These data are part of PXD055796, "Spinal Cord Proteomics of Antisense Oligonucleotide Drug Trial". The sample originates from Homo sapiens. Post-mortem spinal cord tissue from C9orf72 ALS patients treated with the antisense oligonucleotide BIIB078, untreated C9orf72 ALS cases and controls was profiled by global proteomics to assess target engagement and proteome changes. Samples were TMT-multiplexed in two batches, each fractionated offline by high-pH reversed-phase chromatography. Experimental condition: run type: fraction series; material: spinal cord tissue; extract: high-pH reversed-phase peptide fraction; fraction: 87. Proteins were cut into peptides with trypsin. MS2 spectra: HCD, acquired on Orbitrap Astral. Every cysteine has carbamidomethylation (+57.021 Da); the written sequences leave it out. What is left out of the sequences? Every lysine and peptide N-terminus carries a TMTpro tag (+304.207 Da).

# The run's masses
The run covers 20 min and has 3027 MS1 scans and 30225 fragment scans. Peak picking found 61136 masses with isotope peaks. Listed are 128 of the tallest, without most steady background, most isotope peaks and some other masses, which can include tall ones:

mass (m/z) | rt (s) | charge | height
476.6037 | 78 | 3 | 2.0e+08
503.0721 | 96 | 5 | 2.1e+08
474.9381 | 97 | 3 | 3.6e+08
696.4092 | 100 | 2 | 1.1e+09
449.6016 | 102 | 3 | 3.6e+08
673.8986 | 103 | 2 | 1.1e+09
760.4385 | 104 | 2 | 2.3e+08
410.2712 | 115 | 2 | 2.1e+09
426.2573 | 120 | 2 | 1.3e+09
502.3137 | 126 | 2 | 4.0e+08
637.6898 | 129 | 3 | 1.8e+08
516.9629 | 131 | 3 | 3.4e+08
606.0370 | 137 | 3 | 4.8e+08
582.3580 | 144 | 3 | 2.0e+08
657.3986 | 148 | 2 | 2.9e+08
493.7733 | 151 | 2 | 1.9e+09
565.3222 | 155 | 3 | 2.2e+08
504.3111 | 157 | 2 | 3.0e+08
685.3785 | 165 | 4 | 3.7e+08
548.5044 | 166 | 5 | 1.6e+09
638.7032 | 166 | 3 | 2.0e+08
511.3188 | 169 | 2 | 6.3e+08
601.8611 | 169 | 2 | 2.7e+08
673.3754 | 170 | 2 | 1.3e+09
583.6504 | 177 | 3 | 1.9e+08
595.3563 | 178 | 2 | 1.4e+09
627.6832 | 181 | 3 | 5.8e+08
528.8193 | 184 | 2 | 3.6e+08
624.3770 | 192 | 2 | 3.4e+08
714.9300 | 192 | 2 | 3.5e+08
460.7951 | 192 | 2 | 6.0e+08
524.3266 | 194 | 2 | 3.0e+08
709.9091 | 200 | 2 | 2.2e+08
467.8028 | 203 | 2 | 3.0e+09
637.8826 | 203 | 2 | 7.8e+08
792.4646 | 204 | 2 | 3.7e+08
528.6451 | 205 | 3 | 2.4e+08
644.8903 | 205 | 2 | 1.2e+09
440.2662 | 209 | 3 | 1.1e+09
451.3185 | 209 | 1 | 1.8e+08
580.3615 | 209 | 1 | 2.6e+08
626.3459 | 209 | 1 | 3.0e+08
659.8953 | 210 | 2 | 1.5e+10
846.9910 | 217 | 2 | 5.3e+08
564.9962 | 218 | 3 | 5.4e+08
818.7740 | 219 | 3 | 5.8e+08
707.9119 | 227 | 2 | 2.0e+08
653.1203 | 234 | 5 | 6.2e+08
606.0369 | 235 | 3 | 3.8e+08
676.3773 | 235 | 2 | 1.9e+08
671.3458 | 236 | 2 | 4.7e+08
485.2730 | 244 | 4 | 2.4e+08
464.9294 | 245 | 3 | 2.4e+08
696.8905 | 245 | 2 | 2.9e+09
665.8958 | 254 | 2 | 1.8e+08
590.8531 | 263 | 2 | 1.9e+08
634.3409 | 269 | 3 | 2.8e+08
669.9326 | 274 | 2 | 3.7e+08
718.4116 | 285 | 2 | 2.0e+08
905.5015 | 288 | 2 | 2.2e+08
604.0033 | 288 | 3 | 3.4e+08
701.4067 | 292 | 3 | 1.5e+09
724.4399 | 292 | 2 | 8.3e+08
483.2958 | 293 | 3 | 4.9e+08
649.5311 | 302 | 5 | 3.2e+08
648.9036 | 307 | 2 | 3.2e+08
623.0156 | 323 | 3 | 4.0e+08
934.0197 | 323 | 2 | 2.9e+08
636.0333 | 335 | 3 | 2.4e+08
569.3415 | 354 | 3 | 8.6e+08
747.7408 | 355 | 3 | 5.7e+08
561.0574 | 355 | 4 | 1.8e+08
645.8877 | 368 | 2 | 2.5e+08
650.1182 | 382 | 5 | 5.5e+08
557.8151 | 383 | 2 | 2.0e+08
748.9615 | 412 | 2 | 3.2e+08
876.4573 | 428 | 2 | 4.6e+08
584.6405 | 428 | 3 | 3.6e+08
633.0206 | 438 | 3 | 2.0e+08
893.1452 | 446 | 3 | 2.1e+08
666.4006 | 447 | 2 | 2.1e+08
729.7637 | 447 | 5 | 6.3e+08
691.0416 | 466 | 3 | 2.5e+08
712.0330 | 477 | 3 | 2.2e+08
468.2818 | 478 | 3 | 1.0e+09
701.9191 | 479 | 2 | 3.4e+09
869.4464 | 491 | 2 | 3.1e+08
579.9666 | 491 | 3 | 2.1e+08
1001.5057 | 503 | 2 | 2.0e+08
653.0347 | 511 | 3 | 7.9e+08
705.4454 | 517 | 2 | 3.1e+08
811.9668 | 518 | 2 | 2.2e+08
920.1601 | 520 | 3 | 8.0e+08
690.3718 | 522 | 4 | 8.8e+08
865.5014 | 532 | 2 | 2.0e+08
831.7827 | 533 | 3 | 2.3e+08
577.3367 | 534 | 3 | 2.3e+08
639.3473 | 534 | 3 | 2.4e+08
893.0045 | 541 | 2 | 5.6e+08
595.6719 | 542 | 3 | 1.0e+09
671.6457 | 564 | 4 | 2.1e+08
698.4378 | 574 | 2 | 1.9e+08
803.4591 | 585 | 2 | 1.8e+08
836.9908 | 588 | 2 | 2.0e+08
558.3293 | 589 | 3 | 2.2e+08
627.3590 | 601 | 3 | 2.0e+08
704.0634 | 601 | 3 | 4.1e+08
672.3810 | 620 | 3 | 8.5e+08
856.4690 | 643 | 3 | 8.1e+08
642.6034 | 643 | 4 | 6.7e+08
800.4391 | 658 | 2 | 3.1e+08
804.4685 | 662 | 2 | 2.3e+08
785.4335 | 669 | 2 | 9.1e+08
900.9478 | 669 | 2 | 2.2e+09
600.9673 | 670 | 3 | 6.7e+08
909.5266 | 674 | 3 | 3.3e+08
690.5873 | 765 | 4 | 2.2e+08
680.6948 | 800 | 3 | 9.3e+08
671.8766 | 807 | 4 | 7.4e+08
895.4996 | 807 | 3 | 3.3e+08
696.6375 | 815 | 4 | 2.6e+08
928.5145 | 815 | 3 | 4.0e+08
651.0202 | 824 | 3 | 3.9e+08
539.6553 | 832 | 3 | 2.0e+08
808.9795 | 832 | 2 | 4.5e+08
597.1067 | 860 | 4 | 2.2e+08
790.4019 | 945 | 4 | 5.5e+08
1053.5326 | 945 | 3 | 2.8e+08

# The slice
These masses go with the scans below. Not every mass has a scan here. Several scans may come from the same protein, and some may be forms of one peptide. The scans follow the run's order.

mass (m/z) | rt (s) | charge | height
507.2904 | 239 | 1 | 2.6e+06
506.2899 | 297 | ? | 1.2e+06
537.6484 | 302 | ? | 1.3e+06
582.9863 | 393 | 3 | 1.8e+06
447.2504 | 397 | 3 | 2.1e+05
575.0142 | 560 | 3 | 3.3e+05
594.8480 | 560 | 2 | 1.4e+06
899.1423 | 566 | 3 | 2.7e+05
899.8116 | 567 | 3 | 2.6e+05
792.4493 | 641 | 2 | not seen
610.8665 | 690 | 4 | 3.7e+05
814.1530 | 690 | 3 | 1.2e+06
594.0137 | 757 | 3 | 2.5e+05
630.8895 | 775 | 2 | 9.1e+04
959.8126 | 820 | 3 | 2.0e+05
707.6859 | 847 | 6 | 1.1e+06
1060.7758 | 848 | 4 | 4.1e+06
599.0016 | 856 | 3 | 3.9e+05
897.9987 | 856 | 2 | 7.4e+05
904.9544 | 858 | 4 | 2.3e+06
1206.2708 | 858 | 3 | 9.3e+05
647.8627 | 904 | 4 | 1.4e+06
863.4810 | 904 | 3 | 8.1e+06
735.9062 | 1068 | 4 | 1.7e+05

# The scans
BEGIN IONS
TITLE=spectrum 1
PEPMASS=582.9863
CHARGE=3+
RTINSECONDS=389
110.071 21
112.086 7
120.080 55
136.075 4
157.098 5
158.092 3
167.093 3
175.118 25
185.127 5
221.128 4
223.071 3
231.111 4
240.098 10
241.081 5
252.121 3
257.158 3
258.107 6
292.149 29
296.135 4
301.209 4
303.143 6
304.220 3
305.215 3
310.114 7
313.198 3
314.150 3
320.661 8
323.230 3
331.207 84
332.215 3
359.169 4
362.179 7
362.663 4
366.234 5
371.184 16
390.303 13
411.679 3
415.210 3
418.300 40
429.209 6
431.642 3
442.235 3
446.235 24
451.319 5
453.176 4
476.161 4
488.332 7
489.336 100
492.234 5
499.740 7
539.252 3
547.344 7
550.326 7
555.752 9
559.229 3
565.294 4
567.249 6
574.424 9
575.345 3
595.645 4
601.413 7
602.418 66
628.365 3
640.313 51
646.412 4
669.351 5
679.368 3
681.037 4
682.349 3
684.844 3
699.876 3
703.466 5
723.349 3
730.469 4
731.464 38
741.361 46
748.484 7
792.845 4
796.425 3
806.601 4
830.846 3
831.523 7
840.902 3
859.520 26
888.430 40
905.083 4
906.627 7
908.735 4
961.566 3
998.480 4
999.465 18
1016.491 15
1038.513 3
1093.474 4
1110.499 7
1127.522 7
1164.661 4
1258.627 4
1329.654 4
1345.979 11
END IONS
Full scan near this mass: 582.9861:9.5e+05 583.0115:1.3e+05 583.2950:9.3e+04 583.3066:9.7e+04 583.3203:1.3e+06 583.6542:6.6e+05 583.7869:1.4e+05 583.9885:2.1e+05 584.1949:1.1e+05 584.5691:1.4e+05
Ions assigned: 489.336 b2, 331.207 y3, 602.418 b3, 120.080 immonium F, 640.313 y6, 741.361 y7, 418.300 b1, 888.430 y8, 731.464 b4, 292.149 y5++, 859.520 b5, 175.118 y1, 446.235 y4, 110.071 immonium H, 999.465 y9-NH3, 371.184 y7++, 1016.491 y9, 390.303 a1, 240.098 internal-EQ-H2O, 574.424 a3, 320.661 y6++, 362.179 y7-H2O++, 499.740 y9-H2O++, 831.523 a5, 112.086 immonium R-NH3, 1127.522 y10-H2O, 310.114 internal-GHD, 429.209 y4-NH3, 258.107 internal-EQ, 157.098 internal-GV, 703.466 a4, 185.127 internal-AL, 1164.661 b8, 1329.654 y12, 296.135 internal-TGH, 998.480 y9-H2O, 1258.627 y11, 723.349 y7-H2O, 158.092 y1-NH3, 313.198 y3-H2O, 699.876 b10-H2O++, 257.158 y2-NH3, 305.215 intact tag
Rank 1: LALEQFTGHDGVR (99%)

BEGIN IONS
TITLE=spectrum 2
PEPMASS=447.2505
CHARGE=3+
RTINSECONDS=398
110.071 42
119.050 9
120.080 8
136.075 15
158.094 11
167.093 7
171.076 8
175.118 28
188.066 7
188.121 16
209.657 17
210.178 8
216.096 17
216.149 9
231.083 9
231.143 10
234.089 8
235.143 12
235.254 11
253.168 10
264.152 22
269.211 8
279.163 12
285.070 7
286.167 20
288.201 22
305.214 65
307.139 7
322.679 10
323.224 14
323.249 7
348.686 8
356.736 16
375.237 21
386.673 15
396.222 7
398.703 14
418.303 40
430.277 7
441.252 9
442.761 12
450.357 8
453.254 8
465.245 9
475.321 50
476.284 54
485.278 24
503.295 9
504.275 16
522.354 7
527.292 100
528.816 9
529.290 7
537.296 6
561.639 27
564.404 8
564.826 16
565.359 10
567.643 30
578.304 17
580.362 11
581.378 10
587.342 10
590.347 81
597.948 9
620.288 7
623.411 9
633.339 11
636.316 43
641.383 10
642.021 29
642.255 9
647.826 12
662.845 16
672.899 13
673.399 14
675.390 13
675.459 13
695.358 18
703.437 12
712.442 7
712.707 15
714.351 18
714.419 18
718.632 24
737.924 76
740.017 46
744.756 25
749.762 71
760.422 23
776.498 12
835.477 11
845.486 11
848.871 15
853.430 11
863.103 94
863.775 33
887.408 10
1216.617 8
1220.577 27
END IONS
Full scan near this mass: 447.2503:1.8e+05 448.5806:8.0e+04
Ions assigned: 590.347 b3, 305.214 intact tag, 476.284 y4, 475.321 b2, 636.316 y5, 418.303 b1, 175.118 y1, 288.201 y2, 375.237 y3, 188.121 y3++, 703.437 b4, 158.094 y1-NH3
Rank 1: LGDICTSLR as its M+1 isotope (99%)

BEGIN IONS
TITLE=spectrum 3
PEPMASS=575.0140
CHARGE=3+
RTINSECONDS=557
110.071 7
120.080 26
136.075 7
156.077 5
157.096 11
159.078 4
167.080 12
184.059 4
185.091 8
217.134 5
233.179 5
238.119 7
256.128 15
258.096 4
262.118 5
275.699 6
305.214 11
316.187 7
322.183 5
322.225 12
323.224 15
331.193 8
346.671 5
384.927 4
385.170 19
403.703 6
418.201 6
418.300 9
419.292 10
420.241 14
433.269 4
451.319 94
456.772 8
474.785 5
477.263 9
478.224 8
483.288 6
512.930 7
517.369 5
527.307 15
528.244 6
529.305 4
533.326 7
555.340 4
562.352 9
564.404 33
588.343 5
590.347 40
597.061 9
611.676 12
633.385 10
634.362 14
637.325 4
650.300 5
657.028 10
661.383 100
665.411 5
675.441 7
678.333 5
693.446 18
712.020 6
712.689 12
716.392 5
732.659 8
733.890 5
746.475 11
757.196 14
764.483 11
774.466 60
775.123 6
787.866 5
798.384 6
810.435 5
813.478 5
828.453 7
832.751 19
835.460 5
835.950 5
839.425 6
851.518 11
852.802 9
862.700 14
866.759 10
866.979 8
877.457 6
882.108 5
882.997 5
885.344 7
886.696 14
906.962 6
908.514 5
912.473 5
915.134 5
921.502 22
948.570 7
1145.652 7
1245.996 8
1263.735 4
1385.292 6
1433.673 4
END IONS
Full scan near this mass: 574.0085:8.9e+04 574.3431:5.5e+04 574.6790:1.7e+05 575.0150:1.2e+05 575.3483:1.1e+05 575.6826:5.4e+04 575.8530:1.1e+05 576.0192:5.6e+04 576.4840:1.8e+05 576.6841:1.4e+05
Ions assigned: 661.383 b4, 451.319 y1, 774.466 b5, 590.347 b3, 564.404 y2, 385.170 internal-PSAE, 693.446 y3, 256.128 internal-PSA, 420.241 b1, 764.483 y4, 851.518 y5, 746.475 y4-H2O, 305.214 intact tag, 633.385 a4, 477.263 b2, 562.352 a3, 675.441 y3-H2O, 948.570 y6, 238.119 internal-PSA-H2O, 474.785 y6++
Rank 1: DGLALPSAELK as its M+1 isotope (99%)

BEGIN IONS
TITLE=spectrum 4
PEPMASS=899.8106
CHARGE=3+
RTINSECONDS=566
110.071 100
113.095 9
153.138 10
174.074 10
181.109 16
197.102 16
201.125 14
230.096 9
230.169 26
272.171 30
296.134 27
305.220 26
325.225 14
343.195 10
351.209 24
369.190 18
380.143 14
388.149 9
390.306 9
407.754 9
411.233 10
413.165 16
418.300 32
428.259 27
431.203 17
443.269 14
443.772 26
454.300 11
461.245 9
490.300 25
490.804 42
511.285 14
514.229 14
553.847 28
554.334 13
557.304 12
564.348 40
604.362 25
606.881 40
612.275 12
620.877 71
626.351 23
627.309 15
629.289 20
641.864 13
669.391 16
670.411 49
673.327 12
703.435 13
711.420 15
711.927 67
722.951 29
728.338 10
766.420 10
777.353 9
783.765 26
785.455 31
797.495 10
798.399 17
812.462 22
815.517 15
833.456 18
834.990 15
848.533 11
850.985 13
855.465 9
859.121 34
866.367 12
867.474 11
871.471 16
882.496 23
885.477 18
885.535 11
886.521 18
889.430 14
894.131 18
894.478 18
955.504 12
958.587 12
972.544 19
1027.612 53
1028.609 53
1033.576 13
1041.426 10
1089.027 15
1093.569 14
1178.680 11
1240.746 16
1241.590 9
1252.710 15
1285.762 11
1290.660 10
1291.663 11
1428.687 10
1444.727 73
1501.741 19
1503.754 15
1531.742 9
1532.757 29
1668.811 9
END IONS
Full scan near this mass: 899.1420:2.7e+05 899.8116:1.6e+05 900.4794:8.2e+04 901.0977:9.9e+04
Ions assigned: 110.071 immonium H, 1444.727 y13, 1028.609 b8 isotope, 1027.612 b8, 418.300 b1, 1532.757 y14 isotope, 428.259 y4, 296.134 internal-AHS, 604.362 b3, 626.351 b10++, 833.456 y7, 1033.576 y9, 557.304 y5, 1291.663 y11 isotope, 885.535 b6, 1290.660 y11, 411.233 y4-NH3, 390.306 a1, 1668.811 y15, 1531.742 y14
Rank 1: LEGPLAAAHSPGPCTVLYEGPVR as its M+2 isotope (99%)

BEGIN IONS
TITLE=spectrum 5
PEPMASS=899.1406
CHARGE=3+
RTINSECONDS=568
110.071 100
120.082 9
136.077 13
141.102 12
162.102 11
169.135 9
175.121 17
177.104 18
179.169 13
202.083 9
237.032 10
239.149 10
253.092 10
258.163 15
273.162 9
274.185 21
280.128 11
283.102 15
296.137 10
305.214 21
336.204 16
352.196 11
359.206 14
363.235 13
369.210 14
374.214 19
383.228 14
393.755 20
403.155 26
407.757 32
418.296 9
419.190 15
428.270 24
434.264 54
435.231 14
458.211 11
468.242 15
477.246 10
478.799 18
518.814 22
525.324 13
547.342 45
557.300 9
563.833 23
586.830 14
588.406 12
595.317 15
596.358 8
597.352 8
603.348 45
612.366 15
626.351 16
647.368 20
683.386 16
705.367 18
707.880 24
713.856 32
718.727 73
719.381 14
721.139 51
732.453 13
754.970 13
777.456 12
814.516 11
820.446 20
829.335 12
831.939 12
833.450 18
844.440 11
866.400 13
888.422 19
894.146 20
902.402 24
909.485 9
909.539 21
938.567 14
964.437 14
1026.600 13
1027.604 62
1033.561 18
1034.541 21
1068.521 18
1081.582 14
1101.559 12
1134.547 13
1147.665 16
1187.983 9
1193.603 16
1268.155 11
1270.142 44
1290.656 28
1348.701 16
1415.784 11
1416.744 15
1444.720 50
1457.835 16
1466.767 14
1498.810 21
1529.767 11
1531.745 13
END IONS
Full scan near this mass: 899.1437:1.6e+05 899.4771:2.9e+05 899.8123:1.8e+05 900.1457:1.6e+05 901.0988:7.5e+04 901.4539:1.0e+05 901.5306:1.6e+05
Ions assigned: 110.071 immonium H, 1027.604 b8, 1444.720 y13, 547.342 b2, 713.856 y13-H2O++, 1290.656 y11, 428.270 y4, 274.185 y2, 305.214 intact tag, 833.450 y7, 1033.561 y9, 175.121 y1, 1193.603 y10, 626.351 b10++, 938.567 b7-H2O, 136.077 immonium Y, 1531.745 y14, 831.939 b14++, 296.137 internal-AHS, 418.296 b1, 557.300 y5
Rank 1: LEGPLAAAHSPGPCTVLYEGPVR (99%)

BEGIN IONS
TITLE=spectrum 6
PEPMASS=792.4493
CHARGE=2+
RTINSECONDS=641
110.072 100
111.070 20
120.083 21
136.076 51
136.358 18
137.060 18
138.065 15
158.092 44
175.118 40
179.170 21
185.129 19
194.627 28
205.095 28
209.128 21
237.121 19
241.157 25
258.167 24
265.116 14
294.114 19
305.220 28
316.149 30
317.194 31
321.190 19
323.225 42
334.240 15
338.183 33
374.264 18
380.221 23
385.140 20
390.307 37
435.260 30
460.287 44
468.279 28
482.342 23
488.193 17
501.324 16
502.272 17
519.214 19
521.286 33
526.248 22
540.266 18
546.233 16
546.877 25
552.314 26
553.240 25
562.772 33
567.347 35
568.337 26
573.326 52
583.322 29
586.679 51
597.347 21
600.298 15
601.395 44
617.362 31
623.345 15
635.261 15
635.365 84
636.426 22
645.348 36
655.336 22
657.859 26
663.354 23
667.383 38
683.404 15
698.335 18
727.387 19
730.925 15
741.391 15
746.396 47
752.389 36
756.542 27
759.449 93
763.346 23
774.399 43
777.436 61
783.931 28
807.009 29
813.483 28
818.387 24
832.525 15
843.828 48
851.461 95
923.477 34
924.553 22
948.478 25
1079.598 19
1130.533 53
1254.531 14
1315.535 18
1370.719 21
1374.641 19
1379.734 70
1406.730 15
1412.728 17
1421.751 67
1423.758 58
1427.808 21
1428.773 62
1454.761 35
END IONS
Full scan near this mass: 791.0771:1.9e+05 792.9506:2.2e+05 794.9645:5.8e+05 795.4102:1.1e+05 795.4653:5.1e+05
Ions assigned: 851.461 y7, 136.076 immonium Y, 158.092 y1-NH3, 175.118 y1, 390.307 a1, 752.389 y6, 338.183 y2, 783.931 precursor-NH3++, 948.478 y8-H2O, 623.345 y5, 832.525 b5
Rank 1: LSLDVEIATYR (90%)

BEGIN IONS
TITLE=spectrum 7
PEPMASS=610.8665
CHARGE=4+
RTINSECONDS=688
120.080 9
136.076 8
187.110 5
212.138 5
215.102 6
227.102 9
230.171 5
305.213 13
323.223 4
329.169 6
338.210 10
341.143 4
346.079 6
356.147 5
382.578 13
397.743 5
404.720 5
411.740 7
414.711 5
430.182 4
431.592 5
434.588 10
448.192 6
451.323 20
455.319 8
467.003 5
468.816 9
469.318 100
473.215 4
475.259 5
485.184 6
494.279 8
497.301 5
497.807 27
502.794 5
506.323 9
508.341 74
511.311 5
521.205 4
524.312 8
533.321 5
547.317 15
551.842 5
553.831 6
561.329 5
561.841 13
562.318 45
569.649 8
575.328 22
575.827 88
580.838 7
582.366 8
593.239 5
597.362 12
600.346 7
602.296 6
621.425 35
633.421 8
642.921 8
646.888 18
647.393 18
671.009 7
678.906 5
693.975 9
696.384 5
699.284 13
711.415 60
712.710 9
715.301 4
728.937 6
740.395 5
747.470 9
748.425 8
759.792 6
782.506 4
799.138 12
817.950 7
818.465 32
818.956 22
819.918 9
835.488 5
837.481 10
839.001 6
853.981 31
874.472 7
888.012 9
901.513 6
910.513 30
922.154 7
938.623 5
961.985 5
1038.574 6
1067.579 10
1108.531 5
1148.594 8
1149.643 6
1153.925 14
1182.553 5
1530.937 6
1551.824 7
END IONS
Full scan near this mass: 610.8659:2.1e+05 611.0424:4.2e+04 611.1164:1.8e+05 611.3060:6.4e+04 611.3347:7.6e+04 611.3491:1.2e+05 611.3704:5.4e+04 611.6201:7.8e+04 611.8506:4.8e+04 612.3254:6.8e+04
Ions assigned: 469.318 b3++, 508.341 y2, 711.415 b7++, 621.425 y3, 818.465 b9++, 853.981 b10++, 910.513 b11++, 451.323 y1, 647.393 b6++ isotope, 646.888 b6++, 305.213 intact tag, 699.284 internal-PEEEVD, 582.366 b5++, 901.513 b11-H2O++, 485.184 internal-PEEE, 356.147 internal-PEE
Rank 1: SLKPEEEVDALLGK (99%)

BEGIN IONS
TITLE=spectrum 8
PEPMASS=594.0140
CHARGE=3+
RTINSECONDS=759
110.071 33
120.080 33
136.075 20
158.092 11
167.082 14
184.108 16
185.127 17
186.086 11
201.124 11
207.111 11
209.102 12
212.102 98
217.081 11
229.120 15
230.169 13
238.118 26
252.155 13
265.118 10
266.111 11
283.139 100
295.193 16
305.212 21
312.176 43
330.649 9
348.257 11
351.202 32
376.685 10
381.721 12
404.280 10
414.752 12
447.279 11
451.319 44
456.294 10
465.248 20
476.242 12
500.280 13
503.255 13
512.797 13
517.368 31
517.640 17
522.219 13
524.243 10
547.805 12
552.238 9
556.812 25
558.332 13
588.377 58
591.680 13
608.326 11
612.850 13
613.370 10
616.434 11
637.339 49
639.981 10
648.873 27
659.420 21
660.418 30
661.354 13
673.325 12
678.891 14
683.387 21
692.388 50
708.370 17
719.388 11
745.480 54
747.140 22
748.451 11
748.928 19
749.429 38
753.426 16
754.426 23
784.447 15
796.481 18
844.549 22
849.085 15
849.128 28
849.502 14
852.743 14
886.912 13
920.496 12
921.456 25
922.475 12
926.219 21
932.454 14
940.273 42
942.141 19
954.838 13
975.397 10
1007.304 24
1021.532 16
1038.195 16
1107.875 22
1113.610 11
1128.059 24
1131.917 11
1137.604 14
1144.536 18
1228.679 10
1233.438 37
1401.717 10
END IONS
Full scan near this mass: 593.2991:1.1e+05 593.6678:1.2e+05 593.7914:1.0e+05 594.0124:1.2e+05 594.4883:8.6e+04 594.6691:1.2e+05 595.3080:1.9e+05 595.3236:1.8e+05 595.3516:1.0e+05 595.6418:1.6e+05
Ions assigned: 745.480 b4, 637.339 y5, 312.176 y2, 110.071 immonium H, 517.368 b2, 844.549 b5, 305.212 intact tag, 616.434 b3, 158.092 y1-NH3, 376.685 y6++, 404.280 b1
Rank 1: VLVEVLADPLDHR (90%)

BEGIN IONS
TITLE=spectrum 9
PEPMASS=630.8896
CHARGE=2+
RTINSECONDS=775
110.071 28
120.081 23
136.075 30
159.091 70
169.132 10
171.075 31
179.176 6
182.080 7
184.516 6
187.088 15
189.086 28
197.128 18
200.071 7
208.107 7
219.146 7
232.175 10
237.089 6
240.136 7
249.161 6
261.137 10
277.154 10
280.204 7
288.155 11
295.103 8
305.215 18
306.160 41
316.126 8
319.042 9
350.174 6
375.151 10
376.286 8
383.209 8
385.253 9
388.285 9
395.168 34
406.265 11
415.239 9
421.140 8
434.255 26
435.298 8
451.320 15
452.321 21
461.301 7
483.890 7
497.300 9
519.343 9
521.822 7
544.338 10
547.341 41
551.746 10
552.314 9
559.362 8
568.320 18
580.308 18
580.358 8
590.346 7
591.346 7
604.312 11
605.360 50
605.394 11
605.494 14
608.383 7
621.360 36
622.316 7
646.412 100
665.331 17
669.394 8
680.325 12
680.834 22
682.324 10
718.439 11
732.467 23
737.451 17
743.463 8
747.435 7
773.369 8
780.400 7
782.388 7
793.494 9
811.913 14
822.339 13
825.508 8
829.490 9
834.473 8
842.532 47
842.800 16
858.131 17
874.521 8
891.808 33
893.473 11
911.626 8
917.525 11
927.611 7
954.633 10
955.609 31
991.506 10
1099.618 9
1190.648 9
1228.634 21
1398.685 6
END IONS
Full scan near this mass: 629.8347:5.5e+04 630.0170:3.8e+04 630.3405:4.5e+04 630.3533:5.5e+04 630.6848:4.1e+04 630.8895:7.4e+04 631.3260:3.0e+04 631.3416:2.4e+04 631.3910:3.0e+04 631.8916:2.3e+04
Ions assigned: 646.412 b3, 842.532 b5, 547.341 b2, 306.160 y3, 955.609 b6, 189.086 y2-H2O, 434.255 b1, 305.215 intact tag, 288.155 y3-H2O, 406.265 a1, 519.343 a2, 743.463 b4
Rank 1: EIVPVLVST (98%)

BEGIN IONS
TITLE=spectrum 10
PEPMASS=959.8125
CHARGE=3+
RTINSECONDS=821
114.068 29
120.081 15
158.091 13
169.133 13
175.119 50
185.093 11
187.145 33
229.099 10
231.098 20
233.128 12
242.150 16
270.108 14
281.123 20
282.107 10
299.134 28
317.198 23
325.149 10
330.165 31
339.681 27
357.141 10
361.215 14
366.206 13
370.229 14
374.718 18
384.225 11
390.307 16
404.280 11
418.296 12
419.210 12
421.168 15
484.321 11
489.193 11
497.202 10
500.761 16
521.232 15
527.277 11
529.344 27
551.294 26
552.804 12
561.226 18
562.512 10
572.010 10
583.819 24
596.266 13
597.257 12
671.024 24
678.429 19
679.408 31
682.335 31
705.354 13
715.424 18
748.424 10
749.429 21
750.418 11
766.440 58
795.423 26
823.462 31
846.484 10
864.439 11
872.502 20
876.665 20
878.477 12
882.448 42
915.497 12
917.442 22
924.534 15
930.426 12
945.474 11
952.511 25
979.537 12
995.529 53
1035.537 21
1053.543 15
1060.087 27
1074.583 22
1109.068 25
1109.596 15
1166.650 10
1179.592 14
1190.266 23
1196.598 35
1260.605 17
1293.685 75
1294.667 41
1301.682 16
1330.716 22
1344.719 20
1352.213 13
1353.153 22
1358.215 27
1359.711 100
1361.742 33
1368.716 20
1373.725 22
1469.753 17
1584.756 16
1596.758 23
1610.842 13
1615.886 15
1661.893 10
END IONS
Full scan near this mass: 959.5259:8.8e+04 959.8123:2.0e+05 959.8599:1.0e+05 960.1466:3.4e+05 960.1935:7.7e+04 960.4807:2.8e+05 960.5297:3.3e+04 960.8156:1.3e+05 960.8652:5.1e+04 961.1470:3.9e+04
Ions assigned: 1293.685 y12, 766.440 b4, 995.529 y9, 175.119 y1, 882.448 y8, 1196.598 y11, 682.335 y6, 823.462 b5, 679.408 b3, 330.165 internal-TLD, 299.134 internal-PSN, 795.423 y7, 551.294 y5, 952.511 b6, 317.198 y3, 1596.758 y15, 1035.537 b7-H2O, 749.429 b4-NH3, 1368.716 b10, 281.123 internal-PSN-H2O, 1469.753 b11, 1584.756 b12, 390.307 a1, 1053.543 b7, 421.168 internal-FSGE, 120.081 immonium F, 1109.596 y10, 1179.592 y11-NH3, 158.091 y1-NH3, 418.296 b1, 864.439 y8-H2O, 1166.650 b8, 748.424 b4-H2O
Rank 1: LNFSGETLDSTDPSNLSLMAYAAR (99%)

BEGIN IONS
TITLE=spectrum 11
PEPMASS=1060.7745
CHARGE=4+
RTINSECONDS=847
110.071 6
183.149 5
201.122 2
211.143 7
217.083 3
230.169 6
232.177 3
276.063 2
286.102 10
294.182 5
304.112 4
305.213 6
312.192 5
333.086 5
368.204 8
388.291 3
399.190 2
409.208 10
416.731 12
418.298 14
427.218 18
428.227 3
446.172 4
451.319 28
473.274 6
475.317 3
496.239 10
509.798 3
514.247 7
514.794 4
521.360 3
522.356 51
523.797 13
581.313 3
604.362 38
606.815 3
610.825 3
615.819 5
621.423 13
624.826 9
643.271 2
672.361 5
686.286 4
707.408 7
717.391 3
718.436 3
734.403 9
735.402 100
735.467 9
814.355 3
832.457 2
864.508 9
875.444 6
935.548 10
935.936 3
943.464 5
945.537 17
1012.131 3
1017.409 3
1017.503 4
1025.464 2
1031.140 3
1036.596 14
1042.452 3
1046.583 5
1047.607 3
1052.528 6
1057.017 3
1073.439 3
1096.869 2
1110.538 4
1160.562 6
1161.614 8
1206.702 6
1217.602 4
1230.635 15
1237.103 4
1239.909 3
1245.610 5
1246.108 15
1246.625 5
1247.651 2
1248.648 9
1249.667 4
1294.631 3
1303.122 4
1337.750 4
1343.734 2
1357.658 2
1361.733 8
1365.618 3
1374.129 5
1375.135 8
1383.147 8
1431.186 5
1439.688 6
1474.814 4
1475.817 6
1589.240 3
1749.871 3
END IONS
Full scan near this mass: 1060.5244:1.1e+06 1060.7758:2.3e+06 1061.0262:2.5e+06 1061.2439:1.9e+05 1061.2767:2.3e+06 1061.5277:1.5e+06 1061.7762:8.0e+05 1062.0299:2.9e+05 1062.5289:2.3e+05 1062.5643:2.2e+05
Ions assigned: 735.402 b4, 522.356 y2, 604.362 b3, 451.319 y1, 427.218 internal-PLTD, 945.537 b6, 1230.635 b9-H2O, 1246.108 b20++, 1036.596 y7, 418.298 b1, 621.423 y3, 935.548 y6, 286.102 internal-TDS-H2O, 1248.648 b9, 735.467 y4, 864.508 y5, 1161.614 b8, 1361.733 b10, 1383.147 b22++, 211.143 internal-PL, 514.247 internal-PLTDS, 707.408 a4, 1439.688 y23++, 305.213 intact tag, 110.071 immonium H, 1052.528 y16++, 1206.702 y9, 1475.817 b11 isotope, 1160.562 y18++, 1046.583 b7, 1245.610 y20++, 1374.129 b22-H2O++, 312.192 internal-PLT, 333.086 internal-CDG, 943.464 y14++, 183.149 internal-PL-CO, 294.182 internal-PLT-H2O, 304.112 internal-TDS, 1303.122 b21++, 446.172 internal-LCDG, 1237.103 b20-H2O++, 1337.750 y10, 1474.814 b11, 217.083 internal-TD, 717.391 b4-H2O, 475.317 b2, 1294.631 b21-NH3++, 509.798 y7-H2O++, 718.436 y4-NH3, 1749.871 b13, 1239.909 b31+++, 201.122 internal-SI, 832.457 b5, 1343.734 b10-H2O, 276.063 internal-CD
Rank 1: IGEMPLTDSILCDGLTDAFHNCHMGITAENVAK as its M+1 isotope (99%)

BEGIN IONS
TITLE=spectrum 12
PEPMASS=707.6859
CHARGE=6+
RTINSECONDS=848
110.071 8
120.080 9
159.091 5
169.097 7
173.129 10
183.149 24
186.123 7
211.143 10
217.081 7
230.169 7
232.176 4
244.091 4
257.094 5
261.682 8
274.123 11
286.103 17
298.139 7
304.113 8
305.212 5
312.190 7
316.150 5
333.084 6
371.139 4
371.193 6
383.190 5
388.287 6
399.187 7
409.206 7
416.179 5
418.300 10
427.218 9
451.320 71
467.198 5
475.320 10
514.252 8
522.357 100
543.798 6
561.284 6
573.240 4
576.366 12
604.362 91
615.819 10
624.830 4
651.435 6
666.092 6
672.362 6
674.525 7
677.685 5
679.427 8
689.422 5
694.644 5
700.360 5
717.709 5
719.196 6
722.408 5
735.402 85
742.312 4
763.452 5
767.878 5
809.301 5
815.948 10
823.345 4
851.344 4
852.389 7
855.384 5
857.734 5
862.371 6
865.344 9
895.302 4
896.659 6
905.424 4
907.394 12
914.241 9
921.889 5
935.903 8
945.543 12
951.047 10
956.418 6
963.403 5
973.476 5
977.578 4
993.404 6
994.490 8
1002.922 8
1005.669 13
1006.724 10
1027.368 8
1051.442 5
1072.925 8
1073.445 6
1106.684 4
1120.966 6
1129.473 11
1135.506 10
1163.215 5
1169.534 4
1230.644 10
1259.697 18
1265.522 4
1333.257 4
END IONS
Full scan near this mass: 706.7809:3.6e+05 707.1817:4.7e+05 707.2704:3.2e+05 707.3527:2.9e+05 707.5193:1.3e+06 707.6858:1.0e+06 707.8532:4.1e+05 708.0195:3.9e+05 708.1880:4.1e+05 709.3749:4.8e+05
Ions assigned: 522.357 y2, 604.362 b3, 735.402 b4, 451.320 y1, 183.149 internal-PL-CO, 286.103 internal-TDS-H2O, 576.366 a3, 945.543 b6, 274.123 internal-LC, 475.320 b2, 418.300 b1, 211.143 internal-PL, 1230.644 b9-H2O, 120.080 immonium F, 427.218 internal-PLTD, 514.252 internal-PLTDS, 304.113 internal-TDS, 261.682 y2++, 110.071 immonium H, 298.139 internal-DSI-H2O, 312.190 internal-PLT, 217.081 internal-TD, 333.084 internal-CDG, 416.179 internal-TAEN, 305.212 intact tag, 316.150 internal-DSI, 244.091 internal-EN
Rank 1: IGEMPLTDSILCDGLTDAFHNCHMGITAENVAK as its M+2 isotope (55%)

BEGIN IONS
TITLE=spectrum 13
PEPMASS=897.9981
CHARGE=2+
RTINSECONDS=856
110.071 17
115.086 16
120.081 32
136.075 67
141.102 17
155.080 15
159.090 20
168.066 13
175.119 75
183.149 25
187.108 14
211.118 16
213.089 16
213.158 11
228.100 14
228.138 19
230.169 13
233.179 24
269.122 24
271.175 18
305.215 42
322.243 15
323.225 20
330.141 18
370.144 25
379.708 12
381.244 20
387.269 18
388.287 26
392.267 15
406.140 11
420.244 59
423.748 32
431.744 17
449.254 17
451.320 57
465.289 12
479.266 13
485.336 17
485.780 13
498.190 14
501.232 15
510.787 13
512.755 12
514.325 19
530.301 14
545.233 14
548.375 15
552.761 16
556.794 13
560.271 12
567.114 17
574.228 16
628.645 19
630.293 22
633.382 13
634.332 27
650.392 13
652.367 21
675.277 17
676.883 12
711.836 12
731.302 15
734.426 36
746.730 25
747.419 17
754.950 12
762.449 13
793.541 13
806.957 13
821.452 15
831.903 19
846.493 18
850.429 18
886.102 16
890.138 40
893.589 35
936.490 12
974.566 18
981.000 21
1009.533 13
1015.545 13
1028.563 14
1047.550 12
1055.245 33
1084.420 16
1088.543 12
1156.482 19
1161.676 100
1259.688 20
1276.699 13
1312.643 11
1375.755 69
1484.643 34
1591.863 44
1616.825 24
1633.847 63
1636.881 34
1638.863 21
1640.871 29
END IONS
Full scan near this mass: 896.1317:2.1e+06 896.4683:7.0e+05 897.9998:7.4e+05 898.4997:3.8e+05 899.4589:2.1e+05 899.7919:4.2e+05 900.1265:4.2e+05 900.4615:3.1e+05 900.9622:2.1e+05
Ions assigned: 1161.676 y10, 175.119 y1, 1375.755 y12, 420.244 b1, 305.215 intact tag, 734.426 y6, 120.081 immonium F, 634.332 b3, 1259.688 y11-NH3, 846.493 b5, 974.566 b6, 387.269 y3, 271.175 y2-NH3, 747.419 b4, 821.452 y7, 1276.699 y11
Rank 1: DVDLVQSAFEVLR (99%)

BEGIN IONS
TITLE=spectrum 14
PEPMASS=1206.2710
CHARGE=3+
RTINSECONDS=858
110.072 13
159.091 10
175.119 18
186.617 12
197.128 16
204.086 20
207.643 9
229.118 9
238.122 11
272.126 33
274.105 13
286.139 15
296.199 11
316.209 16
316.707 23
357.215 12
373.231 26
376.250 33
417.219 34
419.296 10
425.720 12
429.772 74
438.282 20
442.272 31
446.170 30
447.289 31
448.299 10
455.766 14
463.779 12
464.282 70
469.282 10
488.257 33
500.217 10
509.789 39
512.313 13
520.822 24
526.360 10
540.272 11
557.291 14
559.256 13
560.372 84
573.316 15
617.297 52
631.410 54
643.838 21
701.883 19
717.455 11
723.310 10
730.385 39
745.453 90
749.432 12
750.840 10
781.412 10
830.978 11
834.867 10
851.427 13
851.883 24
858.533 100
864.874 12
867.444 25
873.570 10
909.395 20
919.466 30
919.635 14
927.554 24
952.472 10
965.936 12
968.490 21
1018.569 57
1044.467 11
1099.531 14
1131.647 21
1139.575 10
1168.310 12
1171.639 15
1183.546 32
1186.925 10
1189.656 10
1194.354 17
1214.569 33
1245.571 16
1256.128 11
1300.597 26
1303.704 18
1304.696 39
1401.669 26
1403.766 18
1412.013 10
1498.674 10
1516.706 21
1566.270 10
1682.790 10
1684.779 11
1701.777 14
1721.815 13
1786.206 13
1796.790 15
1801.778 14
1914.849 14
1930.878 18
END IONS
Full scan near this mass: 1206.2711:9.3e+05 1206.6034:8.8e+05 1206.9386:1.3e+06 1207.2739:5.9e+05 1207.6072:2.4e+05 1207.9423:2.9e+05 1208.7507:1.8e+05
Ions assigned: 858.533 b6, 745.453 b5, 560.372 b3, 1018.569 b7, 631.410 b4, 617.297 y5, 730.385 y6, 417.219 y3, 376.250 b1, 272.126 internal-GDV, 488.257 y4, 447.289 b2, 446.170 internal-CIGD, 1300.597 y11, 1401.669 y12, 867.444 y7, 1131.647 b8, 968.490 y8, 1303.704 b10, 175.119 y1, 1171.639 b9-NH3, 286.139 internal-IGD, 1701.777 y15, 1099.531 y9, 110.072 immonium H, 717.455 a5, 419.296 a2, 1498.674 y13-NH3, 229.118 internal-ID
Rank 1: AALANLCIGDVITAIDGENTSNMTHLEAQNR (99%)

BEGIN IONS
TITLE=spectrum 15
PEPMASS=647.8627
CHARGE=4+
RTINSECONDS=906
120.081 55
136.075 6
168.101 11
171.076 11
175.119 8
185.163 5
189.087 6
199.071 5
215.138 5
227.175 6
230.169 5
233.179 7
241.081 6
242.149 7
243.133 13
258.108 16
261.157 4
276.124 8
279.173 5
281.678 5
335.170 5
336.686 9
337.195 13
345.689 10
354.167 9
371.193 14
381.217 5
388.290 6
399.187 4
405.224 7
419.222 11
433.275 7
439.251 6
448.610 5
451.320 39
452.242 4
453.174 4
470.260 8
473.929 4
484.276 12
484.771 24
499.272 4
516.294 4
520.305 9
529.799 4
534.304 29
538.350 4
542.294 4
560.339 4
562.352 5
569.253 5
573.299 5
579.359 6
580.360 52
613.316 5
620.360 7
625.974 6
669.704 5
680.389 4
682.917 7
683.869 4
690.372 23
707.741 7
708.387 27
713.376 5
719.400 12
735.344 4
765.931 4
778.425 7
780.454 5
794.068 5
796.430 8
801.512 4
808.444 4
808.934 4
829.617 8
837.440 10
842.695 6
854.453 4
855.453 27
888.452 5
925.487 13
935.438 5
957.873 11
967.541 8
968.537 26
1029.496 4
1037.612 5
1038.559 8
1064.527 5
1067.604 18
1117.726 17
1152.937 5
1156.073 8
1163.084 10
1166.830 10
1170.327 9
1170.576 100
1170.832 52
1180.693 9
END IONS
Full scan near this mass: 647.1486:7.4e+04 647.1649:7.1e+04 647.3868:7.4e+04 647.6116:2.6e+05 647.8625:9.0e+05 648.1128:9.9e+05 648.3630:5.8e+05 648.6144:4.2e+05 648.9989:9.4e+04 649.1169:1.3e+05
Ions assigned: 120.081 immonium F, 580.360 y2, 451.320 y1, 708.387 b4, 855.453 b5, 968.537 b6, 690.372 b4-H2O, 1067.604 b7, 371.193 internal-LQE, 925.487 y5, 484.276 internal-LQEI, 837.440 b5-H2O, 1180.693 b8, 520.305 b2, 796.430 y4, 1038.559 y6, 470.260 internal-VLQE, 778.425 y4-H2O, 433.275 b1, 562.352 y2-H2O, 281.678 y2-H2O++, 680.389 a4
Rank 1: QSTSFLVLQEILESEEK (99%)

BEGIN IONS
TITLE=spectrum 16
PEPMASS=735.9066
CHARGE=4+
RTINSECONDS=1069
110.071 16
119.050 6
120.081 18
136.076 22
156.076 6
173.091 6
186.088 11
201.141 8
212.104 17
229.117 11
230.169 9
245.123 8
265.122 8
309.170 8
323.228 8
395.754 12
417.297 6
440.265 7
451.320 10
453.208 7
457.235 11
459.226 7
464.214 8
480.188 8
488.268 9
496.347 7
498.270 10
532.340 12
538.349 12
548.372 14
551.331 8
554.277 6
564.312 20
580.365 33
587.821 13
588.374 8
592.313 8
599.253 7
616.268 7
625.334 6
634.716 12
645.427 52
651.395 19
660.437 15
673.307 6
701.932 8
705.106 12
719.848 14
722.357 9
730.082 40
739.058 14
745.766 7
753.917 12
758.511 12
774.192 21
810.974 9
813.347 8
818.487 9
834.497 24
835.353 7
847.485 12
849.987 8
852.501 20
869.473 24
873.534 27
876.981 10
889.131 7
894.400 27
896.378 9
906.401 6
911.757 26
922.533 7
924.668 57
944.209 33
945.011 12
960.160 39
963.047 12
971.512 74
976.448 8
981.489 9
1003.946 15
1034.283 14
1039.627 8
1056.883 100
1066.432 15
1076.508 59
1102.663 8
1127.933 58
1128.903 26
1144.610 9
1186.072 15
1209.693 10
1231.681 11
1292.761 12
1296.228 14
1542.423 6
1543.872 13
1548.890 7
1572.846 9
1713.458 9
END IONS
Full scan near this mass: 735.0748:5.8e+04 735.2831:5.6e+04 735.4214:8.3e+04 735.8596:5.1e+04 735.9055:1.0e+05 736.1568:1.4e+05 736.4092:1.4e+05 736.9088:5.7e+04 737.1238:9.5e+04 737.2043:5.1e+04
Ions assigned: 645.427 b3, 580.365 y2, 873.534 b5, 136.076 immonium Y, 651.395 y3, 532.340 b2, 758.511 b4, 451.320 y1, 488.268 y6-H2O++
Rank 1: LNLLDLDYELAEQLDNIAEK (90%)

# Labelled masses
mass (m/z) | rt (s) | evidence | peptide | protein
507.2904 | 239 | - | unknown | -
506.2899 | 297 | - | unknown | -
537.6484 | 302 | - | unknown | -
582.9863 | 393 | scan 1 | LALEQFTGHDGVR | TECPR1
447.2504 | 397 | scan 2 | LGDICTSLR as its M+1 isotope | SYT2
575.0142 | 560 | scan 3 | DGLALPSAELK as its M+1 isotope | COL6A3
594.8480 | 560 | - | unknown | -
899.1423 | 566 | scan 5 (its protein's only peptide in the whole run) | LEGPLAAAHSPGPCTVLYEGPVR | ASPDH (rests on one peptide)
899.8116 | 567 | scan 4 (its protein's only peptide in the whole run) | LEGPLAAAHSPGPCTVLYEGPVR as its M+2 isotope | ASPDH (rests on one peptide)
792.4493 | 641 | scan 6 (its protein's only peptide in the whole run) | LSLDVEIATYR | KRT78 (or a close relative), a contaminant (rests on one peptide)
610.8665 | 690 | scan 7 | SLKPEEEVDALLGK | SYT2
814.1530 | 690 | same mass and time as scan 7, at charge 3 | SLKPEEEVDALLGK | SYT2
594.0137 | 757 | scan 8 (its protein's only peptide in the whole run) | VLVEVLADPLDHR | TREM2 (rests on one peptide)
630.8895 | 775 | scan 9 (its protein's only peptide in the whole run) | EIVPVLVST | ACAT2 (rests on one peptide)
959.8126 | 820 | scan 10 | LNFSGETLDSTDPSNLSLMAYAAR | NLRX1
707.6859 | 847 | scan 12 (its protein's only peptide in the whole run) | IGEMPLTDSILCDGLTDAFHNCHMGITAENVAK as its M+2 isotope (uncertain) | ACAT2, if the peptide is right (rests on one peptide)
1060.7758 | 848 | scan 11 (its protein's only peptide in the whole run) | IGEMPLTDSILCDGLTDAFHNCHMGITAENVAK as its M+1 isotope | ACAT2 (rests on one peptide)
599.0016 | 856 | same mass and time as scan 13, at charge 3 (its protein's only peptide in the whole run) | DVDLVQSAFEVLR | FLCN (rests on one peptide)
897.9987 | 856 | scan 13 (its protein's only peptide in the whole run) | DVDLVQSAFEVLR | FLCN (rests on one peptide)
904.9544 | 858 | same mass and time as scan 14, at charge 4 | AALANLCIGDVITAIDGENTSNMTHLEAQNR | PDLIM1
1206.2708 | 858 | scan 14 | AALANLCIGDVITAIDGENTSNMTHLEAQNR | PDLIM1
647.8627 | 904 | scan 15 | QSTSFLVLQEILESEEK | PDLIM1
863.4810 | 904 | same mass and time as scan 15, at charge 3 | QSTSFLVLQEILESEEK | PDLIM1
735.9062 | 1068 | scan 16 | LNLLDLDYELAEQLDNIAEK | COL6A3

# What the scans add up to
- Scans 2 and 7: 2 peptides of Synaptotagmin-2 (SYT2, Q8N9I0). These scans cover residues 271-279 and 404-417 of its 419 residues.
- Scans 3 and 16: 2 peptides of Collagen alpha-3(VI) chain (COL6A3, P12111). These scans cover residues 156-166 and 2008-2027 of its 3177 residues.
- Scans 9 and 11: 2 peptides of Acetyl-CoA acetyltransferase, cytosolic (ACAT2, Q9BWD1). These scans cover residues 137-169 and 201-209 of its 397 residues. Scan 12 may belong here too.
- Scans 14 and 15: 2 peptides of PDZ and LIM domain protein 1 (PDLIM1, O00151). These scans cover residues 39-69 and 212-228 of its 329 residues.